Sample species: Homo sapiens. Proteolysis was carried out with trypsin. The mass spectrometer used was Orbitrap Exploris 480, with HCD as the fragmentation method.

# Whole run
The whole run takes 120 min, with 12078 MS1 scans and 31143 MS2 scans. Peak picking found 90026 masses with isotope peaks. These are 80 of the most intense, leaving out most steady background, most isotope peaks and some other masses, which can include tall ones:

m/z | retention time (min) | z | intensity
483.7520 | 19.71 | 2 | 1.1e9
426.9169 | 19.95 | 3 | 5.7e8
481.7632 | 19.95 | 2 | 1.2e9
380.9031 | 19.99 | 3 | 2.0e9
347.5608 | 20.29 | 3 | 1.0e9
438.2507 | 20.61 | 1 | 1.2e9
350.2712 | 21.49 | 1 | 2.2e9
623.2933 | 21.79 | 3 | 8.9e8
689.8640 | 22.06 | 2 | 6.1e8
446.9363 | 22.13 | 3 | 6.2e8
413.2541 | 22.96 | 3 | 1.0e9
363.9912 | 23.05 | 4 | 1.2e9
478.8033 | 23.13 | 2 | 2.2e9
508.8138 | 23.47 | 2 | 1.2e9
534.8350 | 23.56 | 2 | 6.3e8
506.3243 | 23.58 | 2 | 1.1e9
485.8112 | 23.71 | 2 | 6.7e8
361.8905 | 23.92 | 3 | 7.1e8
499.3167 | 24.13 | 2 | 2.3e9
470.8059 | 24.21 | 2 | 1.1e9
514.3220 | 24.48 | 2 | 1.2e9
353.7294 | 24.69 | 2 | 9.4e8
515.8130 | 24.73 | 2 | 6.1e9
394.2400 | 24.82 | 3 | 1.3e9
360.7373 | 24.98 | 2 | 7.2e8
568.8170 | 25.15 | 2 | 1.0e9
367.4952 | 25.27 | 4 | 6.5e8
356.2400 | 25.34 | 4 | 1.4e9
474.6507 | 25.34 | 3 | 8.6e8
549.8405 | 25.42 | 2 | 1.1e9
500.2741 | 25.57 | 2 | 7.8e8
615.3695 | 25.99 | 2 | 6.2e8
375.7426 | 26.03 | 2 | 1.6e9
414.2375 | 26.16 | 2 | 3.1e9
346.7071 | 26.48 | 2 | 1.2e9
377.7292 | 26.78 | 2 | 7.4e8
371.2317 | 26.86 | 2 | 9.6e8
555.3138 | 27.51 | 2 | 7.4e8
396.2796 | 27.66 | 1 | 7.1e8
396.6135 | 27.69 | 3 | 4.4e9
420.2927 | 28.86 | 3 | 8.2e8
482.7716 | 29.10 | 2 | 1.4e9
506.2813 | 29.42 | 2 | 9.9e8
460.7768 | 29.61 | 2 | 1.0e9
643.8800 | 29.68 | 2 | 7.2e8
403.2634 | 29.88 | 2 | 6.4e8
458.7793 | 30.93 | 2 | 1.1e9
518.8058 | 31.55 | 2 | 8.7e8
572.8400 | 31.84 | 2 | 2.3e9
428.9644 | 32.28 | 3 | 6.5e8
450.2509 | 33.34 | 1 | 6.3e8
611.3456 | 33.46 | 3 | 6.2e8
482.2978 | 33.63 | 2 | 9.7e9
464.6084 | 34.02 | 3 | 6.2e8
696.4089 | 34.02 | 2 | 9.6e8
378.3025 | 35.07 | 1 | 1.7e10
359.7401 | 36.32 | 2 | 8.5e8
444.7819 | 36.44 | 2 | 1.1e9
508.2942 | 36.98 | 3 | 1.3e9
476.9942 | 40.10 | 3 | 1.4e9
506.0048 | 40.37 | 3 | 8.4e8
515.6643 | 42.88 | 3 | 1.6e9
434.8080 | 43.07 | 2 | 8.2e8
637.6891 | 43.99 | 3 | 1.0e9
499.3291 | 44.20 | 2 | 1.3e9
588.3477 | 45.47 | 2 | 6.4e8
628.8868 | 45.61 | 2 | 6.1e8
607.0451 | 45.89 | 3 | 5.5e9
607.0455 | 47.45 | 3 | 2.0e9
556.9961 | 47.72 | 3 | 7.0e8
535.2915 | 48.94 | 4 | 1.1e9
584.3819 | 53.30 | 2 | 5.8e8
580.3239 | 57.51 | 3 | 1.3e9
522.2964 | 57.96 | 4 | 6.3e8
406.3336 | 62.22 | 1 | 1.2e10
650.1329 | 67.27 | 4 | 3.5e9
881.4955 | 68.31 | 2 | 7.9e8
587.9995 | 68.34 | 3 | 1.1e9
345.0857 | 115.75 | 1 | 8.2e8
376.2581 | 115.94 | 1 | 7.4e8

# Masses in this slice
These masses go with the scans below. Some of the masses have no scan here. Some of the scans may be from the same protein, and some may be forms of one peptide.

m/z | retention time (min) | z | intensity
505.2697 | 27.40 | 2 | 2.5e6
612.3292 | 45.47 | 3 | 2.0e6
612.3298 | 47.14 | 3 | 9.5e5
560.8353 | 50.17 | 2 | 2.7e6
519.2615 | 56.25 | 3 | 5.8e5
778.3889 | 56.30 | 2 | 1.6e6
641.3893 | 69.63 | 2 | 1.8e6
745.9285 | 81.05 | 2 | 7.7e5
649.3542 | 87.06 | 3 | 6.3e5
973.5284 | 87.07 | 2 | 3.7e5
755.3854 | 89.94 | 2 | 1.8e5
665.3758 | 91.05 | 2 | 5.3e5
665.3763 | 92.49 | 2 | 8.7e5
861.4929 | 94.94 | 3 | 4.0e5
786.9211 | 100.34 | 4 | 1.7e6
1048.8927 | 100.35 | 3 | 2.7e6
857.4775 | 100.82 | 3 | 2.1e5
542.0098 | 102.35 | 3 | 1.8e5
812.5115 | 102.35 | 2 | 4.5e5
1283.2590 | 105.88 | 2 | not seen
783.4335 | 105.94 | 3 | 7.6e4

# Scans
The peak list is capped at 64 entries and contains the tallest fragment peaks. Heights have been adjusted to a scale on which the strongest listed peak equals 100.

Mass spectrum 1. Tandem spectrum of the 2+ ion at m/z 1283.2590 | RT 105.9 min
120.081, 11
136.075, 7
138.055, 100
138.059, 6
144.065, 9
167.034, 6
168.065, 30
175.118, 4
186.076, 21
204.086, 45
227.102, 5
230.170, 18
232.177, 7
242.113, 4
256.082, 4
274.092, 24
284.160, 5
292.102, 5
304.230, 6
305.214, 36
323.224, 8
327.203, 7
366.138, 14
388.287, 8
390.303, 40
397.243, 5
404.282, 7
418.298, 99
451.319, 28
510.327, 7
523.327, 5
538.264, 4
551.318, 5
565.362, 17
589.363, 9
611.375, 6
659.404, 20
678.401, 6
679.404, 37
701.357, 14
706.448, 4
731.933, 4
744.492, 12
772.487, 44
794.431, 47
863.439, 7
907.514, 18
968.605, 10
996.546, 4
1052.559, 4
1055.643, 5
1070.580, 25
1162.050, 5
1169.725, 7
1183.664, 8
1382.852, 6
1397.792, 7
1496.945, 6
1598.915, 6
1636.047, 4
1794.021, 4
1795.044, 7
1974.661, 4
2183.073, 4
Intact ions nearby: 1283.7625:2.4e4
Assignments: 451.32: y1+ +K[+304.2071], 565.36: y2+ +N, 679.40: y3+ +N, 794.43: y4+ +D, 907.51: y5+ +L, 1070.58: y6+ +Y, 1183.66: y7+ +L, 1397.79: y9+ +LT, 1794.02: y13+, 418.30: b1+ +[+304.2071]-L, 659.40: b4+ +PSG, 772.49: b5+ +L, 968.61: b7+ +PV, 1055.64: b8+ +S, 1382.85: b11+ +LLT, 1052.56: y6-H2O+, 390.30: a1+, 744.49: a5+, 242.11: PSG internal, 284.16: PVS internal, 397.24: LPVS internal, 510.33: PVSLL internal, 551.32: PSGLPV internal, 611.38: PVSLLT internal, 136.08: imm Y, 305.21: whole tag
Peptide call: [+304.2071]-LPSGLPVSLLTLYLDNNK[+304.2071] (prob. 0.99)

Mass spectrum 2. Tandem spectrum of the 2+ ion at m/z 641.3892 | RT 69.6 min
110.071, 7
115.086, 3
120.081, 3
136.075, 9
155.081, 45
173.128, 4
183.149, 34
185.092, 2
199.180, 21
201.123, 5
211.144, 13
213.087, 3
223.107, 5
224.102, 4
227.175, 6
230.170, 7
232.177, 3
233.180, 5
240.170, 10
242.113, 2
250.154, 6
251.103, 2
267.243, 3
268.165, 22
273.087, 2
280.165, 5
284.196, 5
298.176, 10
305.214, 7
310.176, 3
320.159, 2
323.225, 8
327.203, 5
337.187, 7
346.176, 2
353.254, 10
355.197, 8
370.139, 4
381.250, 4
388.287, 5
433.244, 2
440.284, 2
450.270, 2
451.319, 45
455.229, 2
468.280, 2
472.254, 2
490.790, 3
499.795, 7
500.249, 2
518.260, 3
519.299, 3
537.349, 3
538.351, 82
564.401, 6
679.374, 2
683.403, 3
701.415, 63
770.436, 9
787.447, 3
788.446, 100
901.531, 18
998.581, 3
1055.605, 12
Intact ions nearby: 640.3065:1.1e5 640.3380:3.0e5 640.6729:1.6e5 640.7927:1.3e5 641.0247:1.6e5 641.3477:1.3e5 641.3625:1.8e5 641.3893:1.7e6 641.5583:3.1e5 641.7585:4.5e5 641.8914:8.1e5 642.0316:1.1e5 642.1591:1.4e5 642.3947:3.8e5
Assignments: 451.32: y1+ +K[+304.2071], 538.35: y2+ +S, 701.42: y3+ +Y, 788.45: y4+ +S, 901.53: y5+ +L, 998.58: y6+ +P, 499.80: y6++, 1055.61: y7+ +G, 227.18: b2+ +IL, 284.20: b3+ +G, 381.25: b4+ +P, 683.40: y3-H2O+, 770.44: y4-H2O+, 490.79: y6-H2O++, 519.30: y7-H2O++, 199.18: a2+, 353.25: a4+, 155.08: GP internal, 173.13: LS-CO internal, 183.15: PL-CO internal, 201.12: LS internal, 211.14: PL internal, 223.11: SY-CO internal, 251.10: SY internal, 268.17: LGP internal, 280.17: PLS-H2O internal, 298.18: PLS internal, 355.20: GPLS internal, 136.08: imm Y, 305.21: whole tag
Peptide call: ILGPLSYSK[+304.2071] (prob. 0.99)

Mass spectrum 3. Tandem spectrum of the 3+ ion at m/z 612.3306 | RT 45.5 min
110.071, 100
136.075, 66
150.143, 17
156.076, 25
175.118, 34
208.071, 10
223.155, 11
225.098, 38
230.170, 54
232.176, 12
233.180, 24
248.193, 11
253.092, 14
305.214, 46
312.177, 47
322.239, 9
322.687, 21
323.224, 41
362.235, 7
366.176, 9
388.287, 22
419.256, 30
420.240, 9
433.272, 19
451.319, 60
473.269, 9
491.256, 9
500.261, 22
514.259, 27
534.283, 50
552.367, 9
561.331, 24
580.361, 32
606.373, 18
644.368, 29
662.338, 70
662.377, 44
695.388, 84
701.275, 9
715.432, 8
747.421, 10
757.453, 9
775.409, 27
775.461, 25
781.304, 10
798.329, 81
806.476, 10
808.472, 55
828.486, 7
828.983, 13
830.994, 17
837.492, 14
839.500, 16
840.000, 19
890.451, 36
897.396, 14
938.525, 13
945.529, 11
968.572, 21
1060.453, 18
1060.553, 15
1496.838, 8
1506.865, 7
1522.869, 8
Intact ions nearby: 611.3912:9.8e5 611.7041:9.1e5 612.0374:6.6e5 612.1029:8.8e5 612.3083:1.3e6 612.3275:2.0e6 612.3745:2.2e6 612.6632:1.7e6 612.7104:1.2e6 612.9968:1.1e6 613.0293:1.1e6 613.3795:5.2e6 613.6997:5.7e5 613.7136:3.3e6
Assignments: 451.32: y1+ +K[+304.2071], 580.36: y2+ +E, 695.39: y3+ +D, 808.47: y4+ +I, 945.53: y5+ +H, 473.27: y5++, 1060.55: y6+ +D, 419.26: b1+ +[+304.2071]-N, 534.28: b2+ +N[+0.9840], 662.34: b3+ +Q, 890.45: b5+ +ID, 514.26: b6++ +H, 366.18: IDH internal, 110.07: imm H, 305.21: whole tag
Peptide call: [+304.2071]-NN[+0.9840]QIDHIDEK[+304.2071] (prob. 0.90); alternatively [+304.2071]-N[+0.9840]NQIDHIDEK[+304.2071] (prob. 0.10)

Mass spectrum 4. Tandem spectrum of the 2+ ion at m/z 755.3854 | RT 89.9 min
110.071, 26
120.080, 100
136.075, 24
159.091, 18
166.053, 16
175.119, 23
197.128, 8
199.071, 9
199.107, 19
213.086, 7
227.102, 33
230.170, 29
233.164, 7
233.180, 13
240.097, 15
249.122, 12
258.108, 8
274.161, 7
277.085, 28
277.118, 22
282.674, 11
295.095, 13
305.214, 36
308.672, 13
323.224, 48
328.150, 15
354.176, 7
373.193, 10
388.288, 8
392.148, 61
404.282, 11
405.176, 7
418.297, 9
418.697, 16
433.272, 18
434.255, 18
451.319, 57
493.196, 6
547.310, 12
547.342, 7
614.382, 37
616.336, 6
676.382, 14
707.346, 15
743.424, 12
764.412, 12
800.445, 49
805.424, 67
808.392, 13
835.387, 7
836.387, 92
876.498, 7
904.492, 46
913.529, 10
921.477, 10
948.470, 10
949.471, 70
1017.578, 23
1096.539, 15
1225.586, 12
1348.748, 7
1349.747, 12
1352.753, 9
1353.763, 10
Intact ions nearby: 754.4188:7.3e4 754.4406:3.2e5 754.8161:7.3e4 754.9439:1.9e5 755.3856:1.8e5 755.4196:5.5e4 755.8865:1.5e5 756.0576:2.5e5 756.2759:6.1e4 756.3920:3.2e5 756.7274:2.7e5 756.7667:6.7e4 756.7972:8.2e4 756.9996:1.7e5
Assignments: 166.05: y1+ +M[+15.9949], 295.10: y2+ +E, 392.15: y3+ +P, 493.20: y4+ +T, 434.26: b1+ +[+304.2071]-E, 547.34: b2+ +I, 676.38: b3+ +E, 805.42: b4+ +E, 904.49: b5+ +V, 1017.58: b6+ +L, 277.09: y2-H2O+, 328.15: y3-CH4SO+, 876.50: a5+, 305.21: whole tag
Peptide call: [+304.2071]-EIEEVLTPEM[+15.9949] (prob. 0.99)

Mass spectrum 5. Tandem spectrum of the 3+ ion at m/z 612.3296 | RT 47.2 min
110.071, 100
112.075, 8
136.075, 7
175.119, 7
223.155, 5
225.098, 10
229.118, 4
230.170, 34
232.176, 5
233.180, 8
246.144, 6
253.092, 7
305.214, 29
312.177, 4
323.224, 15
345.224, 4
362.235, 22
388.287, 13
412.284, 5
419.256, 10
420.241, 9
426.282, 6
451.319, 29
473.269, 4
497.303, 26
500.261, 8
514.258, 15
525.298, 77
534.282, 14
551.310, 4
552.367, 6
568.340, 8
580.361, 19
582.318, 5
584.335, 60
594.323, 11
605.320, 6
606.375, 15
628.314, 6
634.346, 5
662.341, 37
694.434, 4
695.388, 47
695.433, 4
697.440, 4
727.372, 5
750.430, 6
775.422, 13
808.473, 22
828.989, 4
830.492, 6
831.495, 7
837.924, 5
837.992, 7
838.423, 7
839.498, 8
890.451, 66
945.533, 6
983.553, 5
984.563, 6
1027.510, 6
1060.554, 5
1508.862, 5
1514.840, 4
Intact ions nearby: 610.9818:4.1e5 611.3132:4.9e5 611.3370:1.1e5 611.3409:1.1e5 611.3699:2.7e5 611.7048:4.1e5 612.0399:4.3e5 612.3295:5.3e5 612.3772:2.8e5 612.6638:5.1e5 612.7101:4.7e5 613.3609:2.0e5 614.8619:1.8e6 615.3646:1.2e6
Same precursor as scan 3, but 2 min later. Recurring here: that scan's b6++, y1+, y2+, y3+, y4+, y5+, y5++ and y6+.
Assignments: 451.32: y1+ +K[+304.2071], 580.36: y2+ +E, 695.39: y3+ +D, 808.47: y4+ +I, 945.53: y5+ +H, 473.27: y5++, 1060.55: y6+ +D, 419.26: b1+ +[+304.2071]-N, 534.28: b2+ +N[+0.9840], 662.34: b3+ +Q, 775.42: b4+ +I, 890.45: b5+ +D, 1027.51: b6+ +H, 514.26: b6++, 628.31: b8++ +ID, 634.35: a3+, 225.10: DH-CO internal, 229.12: ID internal, 253.09: DH internal, 110.07: imm H, 305.21: whole tag
Peptide call: [+304.2071]-NN[+0.9840]QIDHIDEK[+304.2071] (prob. 0.55); alternatively [+304.2071]-N[+0.9840]NQIDHIDEK[+304.2071] (prob. 0.40)

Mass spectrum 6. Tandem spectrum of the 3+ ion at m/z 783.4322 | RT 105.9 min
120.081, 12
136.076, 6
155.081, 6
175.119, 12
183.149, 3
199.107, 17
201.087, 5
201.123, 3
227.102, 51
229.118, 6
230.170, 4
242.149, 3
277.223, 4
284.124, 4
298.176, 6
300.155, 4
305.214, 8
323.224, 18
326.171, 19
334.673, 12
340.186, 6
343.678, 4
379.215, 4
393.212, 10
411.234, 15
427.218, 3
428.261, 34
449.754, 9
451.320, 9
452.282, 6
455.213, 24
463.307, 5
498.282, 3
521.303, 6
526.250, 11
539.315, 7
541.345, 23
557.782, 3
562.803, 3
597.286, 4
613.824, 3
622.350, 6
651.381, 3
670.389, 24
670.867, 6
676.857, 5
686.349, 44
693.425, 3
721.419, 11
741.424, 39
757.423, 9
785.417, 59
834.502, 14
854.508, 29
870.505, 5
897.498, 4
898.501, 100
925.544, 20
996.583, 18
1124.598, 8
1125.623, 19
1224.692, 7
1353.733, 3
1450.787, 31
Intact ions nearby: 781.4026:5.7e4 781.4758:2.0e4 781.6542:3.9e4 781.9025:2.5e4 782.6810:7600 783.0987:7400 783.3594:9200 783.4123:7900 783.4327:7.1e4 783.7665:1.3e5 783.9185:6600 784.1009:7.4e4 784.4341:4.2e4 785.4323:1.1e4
Assignments: 175.12: y1+ +R, 428.26: y4+ +PGV, 541.35: y5+ +I, 670.39: y6+ +E, 741.42: y7+ +A, 854.51: y8+ +L, 925.54: y9+ +A, 996.58: y10+ +A, 1125.62: y11+ +E, 1224.69: y12+ +V, 1353.73: y13+ +E, 1450.79: y14+ +P, 452.28: b1+ +[+304.2071]-F, 539.32: b2+ +S, 686.35: b3+ +M[+15.9949], 785.42: b4+ +V, 898.50: b5+ +L, 1124.60: b7+ +PE, 411.23: y4-NH3+, 521.30: b2-H2O+, 622.35: b3-CH4SO+, 721.42: b4-CH4SO+, 834.50: b5-CH4SO+, 757.42: a4+, 870.51: a5+, 155.08: PG internal, 199.11: PE-CO internal, 201.09: EA internal, 201.12: EV-CO internal, 227.10: PE internal, 229.12: EV internal, 300.16: VEA internal, 326.17: PEV internal, 340.19: LPE internal, 455.21: PEVE internal, 526.25: PEVEA internal, 597.29: PEVEAA internal, 120.08: imm F, 305.21: whole tag
Peptide call: [+304.2071]-FSM[+15.9949]VLPEVEAALAEIPGVR (prob. 0.99)

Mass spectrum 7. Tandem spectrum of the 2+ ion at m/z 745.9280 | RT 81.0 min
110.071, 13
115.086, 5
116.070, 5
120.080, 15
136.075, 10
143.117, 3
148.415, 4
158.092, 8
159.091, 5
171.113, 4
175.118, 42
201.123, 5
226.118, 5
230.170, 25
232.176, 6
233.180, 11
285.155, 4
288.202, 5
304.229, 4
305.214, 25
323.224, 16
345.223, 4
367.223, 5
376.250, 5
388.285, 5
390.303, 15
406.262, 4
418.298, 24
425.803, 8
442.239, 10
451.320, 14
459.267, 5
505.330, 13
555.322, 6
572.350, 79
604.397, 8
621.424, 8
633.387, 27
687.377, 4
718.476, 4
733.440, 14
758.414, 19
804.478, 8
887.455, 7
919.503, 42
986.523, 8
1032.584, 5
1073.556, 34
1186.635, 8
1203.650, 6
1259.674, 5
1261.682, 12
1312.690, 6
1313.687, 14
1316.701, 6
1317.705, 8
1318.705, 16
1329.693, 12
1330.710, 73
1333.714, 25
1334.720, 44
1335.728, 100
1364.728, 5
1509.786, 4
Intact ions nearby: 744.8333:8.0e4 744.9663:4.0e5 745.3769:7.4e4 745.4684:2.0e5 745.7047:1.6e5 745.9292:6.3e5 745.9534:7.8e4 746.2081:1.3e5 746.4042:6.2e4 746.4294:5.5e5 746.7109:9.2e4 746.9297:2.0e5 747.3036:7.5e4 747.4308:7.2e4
Assignments: 175.12: y1+ +R, 288.20: y2+ +L, 345.22: y3+ +G, 459.27: y4+ +N, 572.35: y5+ +I, 687.38: y6+ +D, 758.41: y7+ +A, 887.46: y8+ +E, 986.52: y9+ +V, 1073.56: y10+ +S, 418.30: b1+ +[+304.2071]-L, 505.33: b2+ +S, 604.40: b3+ +V, 733.44: b4+ +E, 804.48: b5+ +A, 919.50: b6+ +D, 1032.58: b7+ +I, 1203.65: b9+ +NG, 158.09: y1-NH3+, 442.24: y4-NH3+, 555.32: y5-NH3+, 1186.64: b9-NH3+, 390.30: a1+, 285.16: ING internal, 305.21: whole tag
Peptide call: [+304.2071]-LSVEADINGLR (prob. 0.99)

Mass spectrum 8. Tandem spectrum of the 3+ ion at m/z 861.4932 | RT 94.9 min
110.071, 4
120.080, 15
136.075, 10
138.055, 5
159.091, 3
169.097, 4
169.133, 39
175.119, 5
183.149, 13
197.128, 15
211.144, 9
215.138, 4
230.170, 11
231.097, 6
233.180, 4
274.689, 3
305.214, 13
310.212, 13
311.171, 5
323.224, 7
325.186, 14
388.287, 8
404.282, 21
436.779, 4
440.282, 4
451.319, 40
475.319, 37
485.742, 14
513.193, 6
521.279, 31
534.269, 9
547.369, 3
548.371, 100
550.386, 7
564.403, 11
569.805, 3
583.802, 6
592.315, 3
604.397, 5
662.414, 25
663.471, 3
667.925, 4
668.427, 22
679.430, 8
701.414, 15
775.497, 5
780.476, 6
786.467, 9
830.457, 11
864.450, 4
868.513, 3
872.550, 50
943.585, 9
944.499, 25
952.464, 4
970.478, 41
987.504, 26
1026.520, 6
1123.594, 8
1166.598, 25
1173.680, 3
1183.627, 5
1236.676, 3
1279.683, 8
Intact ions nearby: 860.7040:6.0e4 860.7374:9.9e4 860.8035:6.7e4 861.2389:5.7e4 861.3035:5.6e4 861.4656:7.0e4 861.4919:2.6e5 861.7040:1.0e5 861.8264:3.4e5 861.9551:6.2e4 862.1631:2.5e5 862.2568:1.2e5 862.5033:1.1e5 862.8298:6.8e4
Assignments: -
Peptide call: none found

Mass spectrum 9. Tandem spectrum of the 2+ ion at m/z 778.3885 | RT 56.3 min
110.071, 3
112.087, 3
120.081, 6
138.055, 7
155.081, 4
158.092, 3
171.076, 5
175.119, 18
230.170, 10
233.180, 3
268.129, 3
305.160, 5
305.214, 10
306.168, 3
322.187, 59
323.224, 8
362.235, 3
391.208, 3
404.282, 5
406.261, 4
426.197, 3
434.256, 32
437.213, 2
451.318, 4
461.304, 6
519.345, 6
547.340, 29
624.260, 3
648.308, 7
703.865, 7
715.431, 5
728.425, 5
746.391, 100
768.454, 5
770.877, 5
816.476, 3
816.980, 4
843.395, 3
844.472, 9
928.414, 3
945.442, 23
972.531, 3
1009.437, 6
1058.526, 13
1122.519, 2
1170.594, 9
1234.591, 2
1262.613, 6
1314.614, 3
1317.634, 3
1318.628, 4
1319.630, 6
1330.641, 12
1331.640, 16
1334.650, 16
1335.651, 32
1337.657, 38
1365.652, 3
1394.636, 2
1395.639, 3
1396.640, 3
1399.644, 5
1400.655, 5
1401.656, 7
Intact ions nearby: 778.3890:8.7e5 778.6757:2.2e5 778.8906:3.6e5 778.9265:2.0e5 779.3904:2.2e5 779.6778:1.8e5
Assignments: 175.12: y1+ +R, 322.19: y2+ +F, 437.21: y3+ +D, 1009.44: y8+, 1122.52: y9+ +I, 434.26: b1+ +[+304.2071]-E, 547.34: b2+ +I, 715.43: b4+ +PA, 844.47: b5+ +E, 972.53: b6+ +Q, 1234.59: b8+ +M[+15.9949]D, 158.09: y1-NH3+, 305.16: y2-NH3+, 648.31: y5-CH4SO+, 945.44: y8-CH4SO+, 1058.53: y9-CH4SO+, 1170.59: b8-CH4SO+, 406.26: a1+, 519.35: a2+, 816.48: a5+, 746.39: p-CH4SO++, 426.20: PAEQ internal, 112.09: imm R-NH3, 120.08: imm F, 305.21: whole tag
Peptide call: [+304.2071]-EIPAEQM[+15.9949]DFR (prob. 0.99)

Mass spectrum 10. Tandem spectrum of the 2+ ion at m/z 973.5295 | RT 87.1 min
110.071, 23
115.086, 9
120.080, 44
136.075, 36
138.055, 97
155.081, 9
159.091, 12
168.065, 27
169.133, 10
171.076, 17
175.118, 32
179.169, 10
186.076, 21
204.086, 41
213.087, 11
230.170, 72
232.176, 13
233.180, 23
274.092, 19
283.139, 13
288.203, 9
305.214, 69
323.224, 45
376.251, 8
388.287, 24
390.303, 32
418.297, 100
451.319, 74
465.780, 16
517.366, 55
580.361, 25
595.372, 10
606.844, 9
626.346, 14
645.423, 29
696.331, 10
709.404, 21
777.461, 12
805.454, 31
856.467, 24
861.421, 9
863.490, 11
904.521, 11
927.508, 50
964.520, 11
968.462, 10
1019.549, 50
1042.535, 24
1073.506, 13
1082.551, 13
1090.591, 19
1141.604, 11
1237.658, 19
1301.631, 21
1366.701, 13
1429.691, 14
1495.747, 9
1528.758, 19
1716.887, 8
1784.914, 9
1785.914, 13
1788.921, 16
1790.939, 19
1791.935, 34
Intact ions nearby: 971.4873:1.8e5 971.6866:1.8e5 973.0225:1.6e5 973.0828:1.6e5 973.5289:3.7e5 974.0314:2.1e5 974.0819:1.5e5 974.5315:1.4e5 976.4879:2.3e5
Assignments: 451.32: y1+ +K[+304.2071], 580.36: y2+ +E, 709.40: y3+ +E, 856.47: y4+ +F, 927.51: y5+ +A, 1042.54: y6+ +D, 1141.60: y7+ +V, 1301.63: y8+ +C[+57.0215], 1429.69: y9+ +Q, 1528.76: y10+ +V, 418.30: b1+ +[+304.2071]-L, 517.37: b2+ +V, 645.42: b3+ +Q, 805.45: b4+ +C[+57.0215], 904.52: b5+ +V, 1019.55: b6+ +D, 1090.59: b7+ +A, 1237.66: b8+ +F, 1366.70: b9+ +E, 1495.75: b10+ +E, 390.30: a1+, 777.46: a4+, 964.52: p-H2O++, 120.08: imm F, 305.21: whole tag
Peptide call: [+304.2071]-LVQC[+57.0215]VDAFEEK[+304.2071] (prob. 0.99)

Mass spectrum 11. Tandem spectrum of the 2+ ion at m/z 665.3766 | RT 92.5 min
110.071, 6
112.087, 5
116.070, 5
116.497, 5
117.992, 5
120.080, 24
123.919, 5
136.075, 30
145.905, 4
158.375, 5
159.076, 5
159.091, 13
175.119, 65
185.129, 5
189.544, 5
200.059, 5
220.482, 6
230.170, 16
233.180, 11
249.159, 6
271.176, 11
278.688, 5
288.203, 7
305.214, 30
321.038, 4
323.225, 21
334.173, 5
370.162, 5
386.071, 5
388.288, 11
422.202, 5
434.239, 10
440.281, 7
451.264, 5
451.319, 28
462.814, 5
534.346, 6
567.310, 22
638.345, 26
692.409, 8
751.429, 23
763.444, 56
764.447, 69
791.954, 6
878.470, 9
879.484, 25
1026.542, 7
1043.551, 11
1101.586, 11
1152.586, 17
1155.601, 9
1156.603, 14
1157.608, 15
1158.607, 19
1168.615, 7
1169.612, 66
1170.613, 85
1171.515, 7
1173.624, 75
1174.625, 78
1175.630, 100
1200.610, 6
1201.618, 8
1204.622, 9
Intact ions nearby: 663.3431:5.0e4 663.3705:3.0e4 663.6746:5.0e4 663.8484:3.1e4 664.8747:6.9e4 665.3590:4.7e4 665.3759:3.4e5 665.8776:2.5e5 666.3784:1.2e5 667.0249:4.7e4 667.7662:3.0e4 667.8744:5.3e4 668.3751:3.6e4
Assignments: 175.12: y1+ +R, 288.20: y2+ +L, 451.26: y3+ +Y, 692.41: y5+ +LQ, 763.44: y6+ +A, 878.47: y7+ +N[+0.9840], 567.31: b2+ +[+304.2071]-FN[+0.9840], 638.35: b3+ +A, 751.43: b4+ +L, 879.48: b5+ +Q, 271.18: y2-NH3+, 434.24: y3-NH3+, 112.09: imm R-NH3, 120.08: imm F, 136.08: imm Y, 305.21: whole tag
Peptide call: [+304.2071]-FN[+0.9840]ALQYLR (prob. 0.99)

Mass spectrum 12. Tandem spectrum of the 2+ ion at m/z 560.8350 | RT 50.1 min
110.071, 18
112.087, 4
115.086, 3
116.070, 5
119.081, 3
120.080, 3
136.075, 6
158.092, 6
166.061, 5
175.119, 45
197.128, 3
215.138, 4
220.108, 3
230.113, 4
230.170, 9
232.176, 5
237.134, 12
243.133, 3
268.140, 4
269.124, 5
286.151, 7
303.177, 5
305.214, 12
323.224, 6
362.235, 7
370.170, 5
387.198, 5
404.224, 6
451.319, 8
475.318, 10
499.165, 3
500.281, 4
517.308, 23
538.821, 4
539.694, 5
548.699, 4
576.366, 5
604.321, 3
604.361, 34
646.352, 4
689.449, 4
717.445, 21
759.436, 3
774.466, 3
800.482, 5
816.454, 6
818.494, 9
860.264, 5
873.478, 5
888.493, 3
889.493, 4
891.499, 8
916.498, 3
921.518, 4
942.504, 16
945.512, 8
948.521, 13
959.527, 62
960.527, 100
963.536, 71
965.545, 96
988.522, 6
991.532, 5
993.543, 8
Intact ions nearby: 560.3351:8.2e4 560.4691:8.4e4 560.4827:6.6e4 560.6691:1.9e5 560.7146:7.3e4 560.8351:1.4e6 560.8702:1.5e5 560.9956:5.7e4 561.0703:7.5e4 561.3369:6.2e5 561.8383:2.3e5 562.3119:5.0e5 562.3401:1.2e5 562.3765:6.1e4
Assignments: 175.12: y1+ +R, 303.18: y2+ +Q, 404.22: y3+ +T, 517.31: y4+ +L, 646.35: y5+ +E, 759.44: y6+ +L, 362.24: b1+ +[+304.2071]-G, 475.32: b2+ +L, 604.36: b3+ +E, 717.45: b4+ +L, 818.49: b5+ +T, 158.09: y1-NH3+, 286.15: y2-NH3+, 387.20: y3-NH3+, 500.28: y4-NH3+, 800.48: b5-H2O+, 576.37: a3+, 689.45: a4+, 112.09: imm R-NH3, 305.21: whole tag
Peptide call: [+304.2071]-GLELTQR (prob. 0.99)

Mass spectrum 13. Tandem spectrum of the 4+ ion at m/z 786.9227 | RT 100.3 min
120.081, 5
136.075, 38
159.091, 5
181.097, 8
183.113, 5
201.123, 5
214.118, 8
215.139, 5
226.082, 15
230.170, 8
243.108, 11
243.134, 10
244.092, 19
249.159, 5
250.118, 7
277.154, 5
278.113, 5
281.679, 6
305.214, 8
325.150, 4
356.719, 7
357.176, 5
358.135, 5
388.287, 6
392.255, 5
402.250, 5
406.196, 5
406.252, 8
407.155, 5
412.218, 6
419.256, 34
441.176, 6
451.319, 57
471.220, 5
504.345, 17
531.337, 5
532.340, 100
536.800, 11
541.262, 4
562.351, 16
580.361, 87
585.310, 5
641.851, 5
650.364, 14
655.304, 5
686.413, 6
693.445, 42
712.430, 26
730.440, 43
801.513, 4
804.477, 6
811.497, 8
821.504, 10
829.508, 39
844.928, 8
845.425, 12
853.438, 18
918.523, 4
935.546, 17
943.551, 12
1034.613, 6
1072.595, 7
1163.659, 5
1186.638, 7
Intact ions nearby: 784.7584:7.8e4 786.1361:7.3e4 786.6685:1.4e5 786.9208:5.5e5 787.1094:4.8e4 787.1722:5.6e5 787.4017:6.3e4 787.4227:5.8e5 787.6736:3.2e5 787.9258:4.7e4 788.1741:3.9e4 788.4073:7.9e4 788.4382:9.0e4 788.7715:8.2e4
Assignments: 451.32: y1+ +K[+304.2071], 580.36: y2+ +E, 693.45: y3+ +L, 821.50: y4+ +Q, 935.55: y5+ +N, 1034.61: y6+ +V, 1163.66: y7+ +E, 419.26: b1+ +[+304.2071]-N, 532.34: b2+ +I, 730.44: b4+ +PT, 829.51: b5+ +V, 943.55: b6+ +N, 1072.60: b7+ +E, 1186.64: b8+ +N, 562.35: y2-H2O+, 281.68: y2-H2O++, 804.48: y4-NH3+, 402.25: y4-H2O++, 918.52: y5-NH3+, 712.43: b4-H2O+, 811.50: b5-H2O+, 504.35: a2+, 801.51: a5+, 183.11: TV-H2O internal, 201.12: TV internal, 214.12: VN internal, 215.14: LE-CO internal, 226.08: NE-H2O internal, 243.11: NQ internal, 243.13: LE internal, 244.09: NE internal, 249.16: YL-CO internal, 250.12: NY-CO internal, 277.15: YL internal, 278.11: NY internal, 357.18: ENL internal, 358.14: NEN internal, 406.20: YLE internal, 407.16: ENY internal, 412.22: PTVN internal, 441.18: NYY internal, 471.22: NENL internal, 541.26: PTVNE internal, 655.30: PTVNEN internal, 136.08: imm Y, 305.21: whole tag
Peptide call: [+304.2071]-NIPTVNENLENYYLEVNQLEK[+304.2071] (prob. 0.99)

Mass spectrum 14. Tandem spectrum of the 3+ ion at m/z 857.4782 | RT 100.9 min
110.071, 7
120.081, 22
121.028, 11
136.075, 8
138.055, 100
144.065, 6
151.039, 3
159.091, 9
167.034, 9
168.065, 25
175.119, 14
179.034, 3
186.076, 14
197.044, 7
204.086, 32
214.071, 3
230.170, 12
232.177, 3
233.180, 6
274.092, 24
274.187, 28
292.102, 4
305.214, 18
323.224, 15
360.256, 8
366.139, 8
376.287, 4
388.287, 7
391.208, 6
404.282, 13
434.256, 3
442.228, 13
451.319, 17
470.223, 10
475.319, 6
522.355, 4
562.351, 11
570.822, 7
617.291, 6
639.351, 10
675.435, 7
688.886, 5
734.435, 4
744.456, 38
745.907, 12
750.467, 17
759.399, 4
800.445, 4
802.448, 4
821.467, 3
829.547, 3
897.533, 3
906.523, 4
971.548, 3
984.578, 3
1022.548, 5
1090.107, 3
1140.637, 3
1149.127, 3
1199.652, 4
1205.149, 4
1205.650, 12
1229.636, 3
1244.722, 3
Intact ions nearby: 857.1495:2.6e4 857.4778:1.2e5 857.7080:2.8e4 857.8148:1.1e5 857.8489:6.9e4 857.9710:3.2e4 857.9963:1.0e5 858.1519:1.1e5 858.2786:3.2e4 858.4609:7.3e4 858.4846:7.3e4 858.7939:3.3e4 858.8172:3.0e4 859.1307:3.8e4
Assignments: 175.12: y1+ +R, 274.19: y2+ +V, 759.40: y7+, 971.55: y9+ +LV, 1229.64: y11+ +EE, 434.26: b1+ +[+304.2071]-E, 800.45: b8++, 906.52: b10++ +LV, 1149.13: b15++, 120.08: imm F, 305.21: whole tag
Peptide call: [+304.2071]-ESQFLK[+304.2071]EELVAAVEDVR (prob. 0.90)

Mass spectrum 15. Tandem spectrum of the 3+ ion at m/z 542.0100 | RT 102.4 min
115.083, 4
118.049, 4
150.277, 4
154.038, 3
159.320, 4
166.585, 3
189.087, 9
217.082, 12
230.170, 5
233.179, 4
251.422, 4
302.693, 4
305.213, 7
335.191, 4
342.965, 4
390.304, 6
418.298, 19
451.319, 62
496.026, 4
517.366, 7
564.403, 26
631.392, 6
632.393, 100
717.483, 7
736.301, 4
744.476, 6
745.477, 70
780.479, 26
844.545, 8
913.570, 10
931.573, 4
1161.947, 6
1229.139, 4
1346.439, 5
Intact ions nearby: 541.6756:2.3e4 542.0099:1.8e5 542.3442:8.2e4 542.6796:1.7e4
Assignments: 451.32: y1+ +K[+304.2071], 564.40: y2+ +L, 780.48: y4+ +SE, 418.30: b1+ +[+304.2071]-I, 517.37: b2+ +V, 632.39: b3+ +D, 745.48: b4+ +L, 844.55: b5+ +V, 931.57: b6+ +S, 913.57: b6-H2O+, 390.30: a1+, 717.48: a4+, 189.09: SE-CO internal, 217.08: SE internal, 305.21: whole tag
Peptide call: [+304.2071]-IVDLVSELK[+304.2071] (prob. 0.99)

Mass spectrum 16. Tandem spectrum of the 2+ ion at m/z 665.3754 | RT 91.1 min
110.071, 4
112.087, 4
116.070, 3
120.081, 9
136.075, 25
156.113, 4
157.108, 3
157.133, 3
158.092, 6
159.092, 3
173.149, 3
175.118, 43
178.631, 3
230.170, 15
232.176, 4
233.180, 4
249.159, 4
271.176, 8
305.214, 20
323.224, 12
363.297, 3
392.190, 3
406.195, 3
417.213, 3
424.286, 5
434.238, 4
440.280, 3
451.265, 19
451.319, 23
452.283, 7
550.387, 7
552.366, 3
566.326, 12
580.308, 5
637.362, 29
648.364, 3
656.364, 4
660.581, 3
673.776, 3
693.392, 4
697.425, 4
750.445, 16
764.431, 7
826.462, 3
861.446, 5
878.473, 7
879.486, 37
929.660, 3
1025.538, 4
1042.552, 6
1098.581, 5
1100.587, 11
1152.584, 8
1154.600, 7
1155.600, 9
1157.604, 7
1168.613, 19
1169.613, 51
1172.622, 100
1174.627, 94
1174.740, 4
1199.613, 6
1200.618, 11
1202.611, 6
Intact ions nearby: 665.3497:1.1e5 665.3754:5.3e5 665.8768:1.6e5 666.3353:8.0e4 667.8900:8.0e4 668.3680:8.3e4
Same precursor as scan 11. A modification may sit on another residue here, which would move the fragments between the two sites. Shared peaks include that scan's b5+, y1+, y3+ and y7+.
Assignments: 175.12: y1+ +R, 451.27: y3+ +YL, 580.31: y4+ +Q[+0.9840], 693.39: y5+ +L, 764.43: y6+ +A, 878.47: y7+ +N, 452.28: b1+ +[+304.2071]-F, 566.33: b2+ +N, 637.36: b3+ +A, 750.45: b4+ +L, 879.49: b5+ +Q[+0.9840], 1042.55: b6+ +Y, 157.11: y1-H2O+, 158.09: y1-NH3+, 271.18: y2-NH3+, 434.24: y3-NH3+, 861.45: y7-NH3+, 424.29: a1+, 406.20: LQ[+0.9840]Y internal, 112.09: imm R-NH3, 120.08: imm F, 136.08: imm Y, 305.21: whole tag
Peptide call: [+304.2071]-FNALQ[+0.9840]YLR (prob. 0.99)

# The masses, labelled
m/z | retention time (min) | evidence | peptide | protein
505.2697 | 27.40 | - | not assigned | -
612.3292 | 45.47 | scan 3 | [+304.2071]-NN[+0.9840]QIDHIDEK[+304.2071] (site uncertain) | LUM
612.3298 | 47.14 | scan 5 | [+304.2071]-NN[+0.9840]QIDHIDEK[+304.2071] (site uncertain) | LUM
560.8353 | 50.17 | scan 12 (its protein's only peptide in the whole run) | [+304.2071]-GLELTQR | FMNL1 (rests on one peptide)
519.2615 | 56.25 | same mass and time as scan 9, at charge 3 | [+304.2071]-EIPAEQM[+15.9949]DFR | MYLK
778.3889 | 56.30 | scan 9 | [+304.2071]-EIPAEQM[+15.9949]DFR | MYLK
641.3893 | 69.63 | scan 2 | ILGPLSYSK[+304.2071] | LUM
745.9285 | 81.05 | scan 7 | [+304.2071]-LSVEADINGLR | KRT17 (or a close relative), a contaminant
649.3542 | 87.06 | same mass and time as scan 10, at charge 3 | [+304.2071]-LVQC[+57.0215]VDAFEEK[+304.2071] | MYLK
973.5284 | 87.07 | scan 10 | [+304.2071]-LVQC[+57.0215]VDAFEEK[+304.2071] | MYLK
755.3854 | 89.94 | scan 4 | [+304.2071]-EIEEVLTPEM[+15.9949] | SERPINA4
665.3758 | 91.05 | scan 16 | [+304.2071]-FNALQ[+0.9840]YLR | LUM
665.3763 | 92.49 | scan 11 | [+304.2071]-FN[+0.9840]ALQYLR | LUM
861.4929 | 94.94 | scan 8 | not assigned | -
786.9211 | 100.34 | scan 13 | [+304.2071]-NIPTVNENLENYYLEVNQLEK[+304.2071] | LUM
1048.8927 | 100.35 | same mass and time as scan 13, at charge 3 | [+304.2071]-NIPTVNENLENYYLEVNQLEK[+304.2071] | LUM
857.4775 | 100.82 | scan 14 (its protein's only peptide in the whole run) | [+304.2071]-ESQFLK[+304.2071]EELVAAVEDVR | CTNNA1 (rests on one peptide)
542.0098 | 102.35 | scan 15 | [+304.2071]-IVDLVSELK[+304.2071] | SERPINA4
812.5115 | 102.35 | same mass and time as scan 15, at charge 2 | [+304.2071]-IVDLVSELK[+304.2071] | SERPINA4
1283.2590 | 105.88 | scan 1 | [+304.2071]-LPSGLPVSLLTLYLDNNK[+304.2071] | LUM
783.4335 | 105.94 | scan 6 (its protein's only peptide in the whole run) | [+304.2071]-FSM[+15.9949]VLPEVEAALAEIPGVR | ISOC1 (rests on one peptide)

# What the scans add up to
- Scans 1, 2, 3, 5, 11, 13 and 16: 5 peptides of Lumican (LUM, P51884). These scans cover residues 75-84, 199-216, 228-235, 268-288 and 297-305 of its 338 residues.
- Scans 4 and 15: 2 peptides of Kallistatin (SERPINA4, P29622). These scans cover residues 194-202 and 288-297 of its 427 residues.
- Scans 9 and 10: 2 peptides of Myosin light chain kinase, smooth muscle (MYLK, Q15746). These scans cover residues 917-926 and 1521-1531 of its 1914 residues.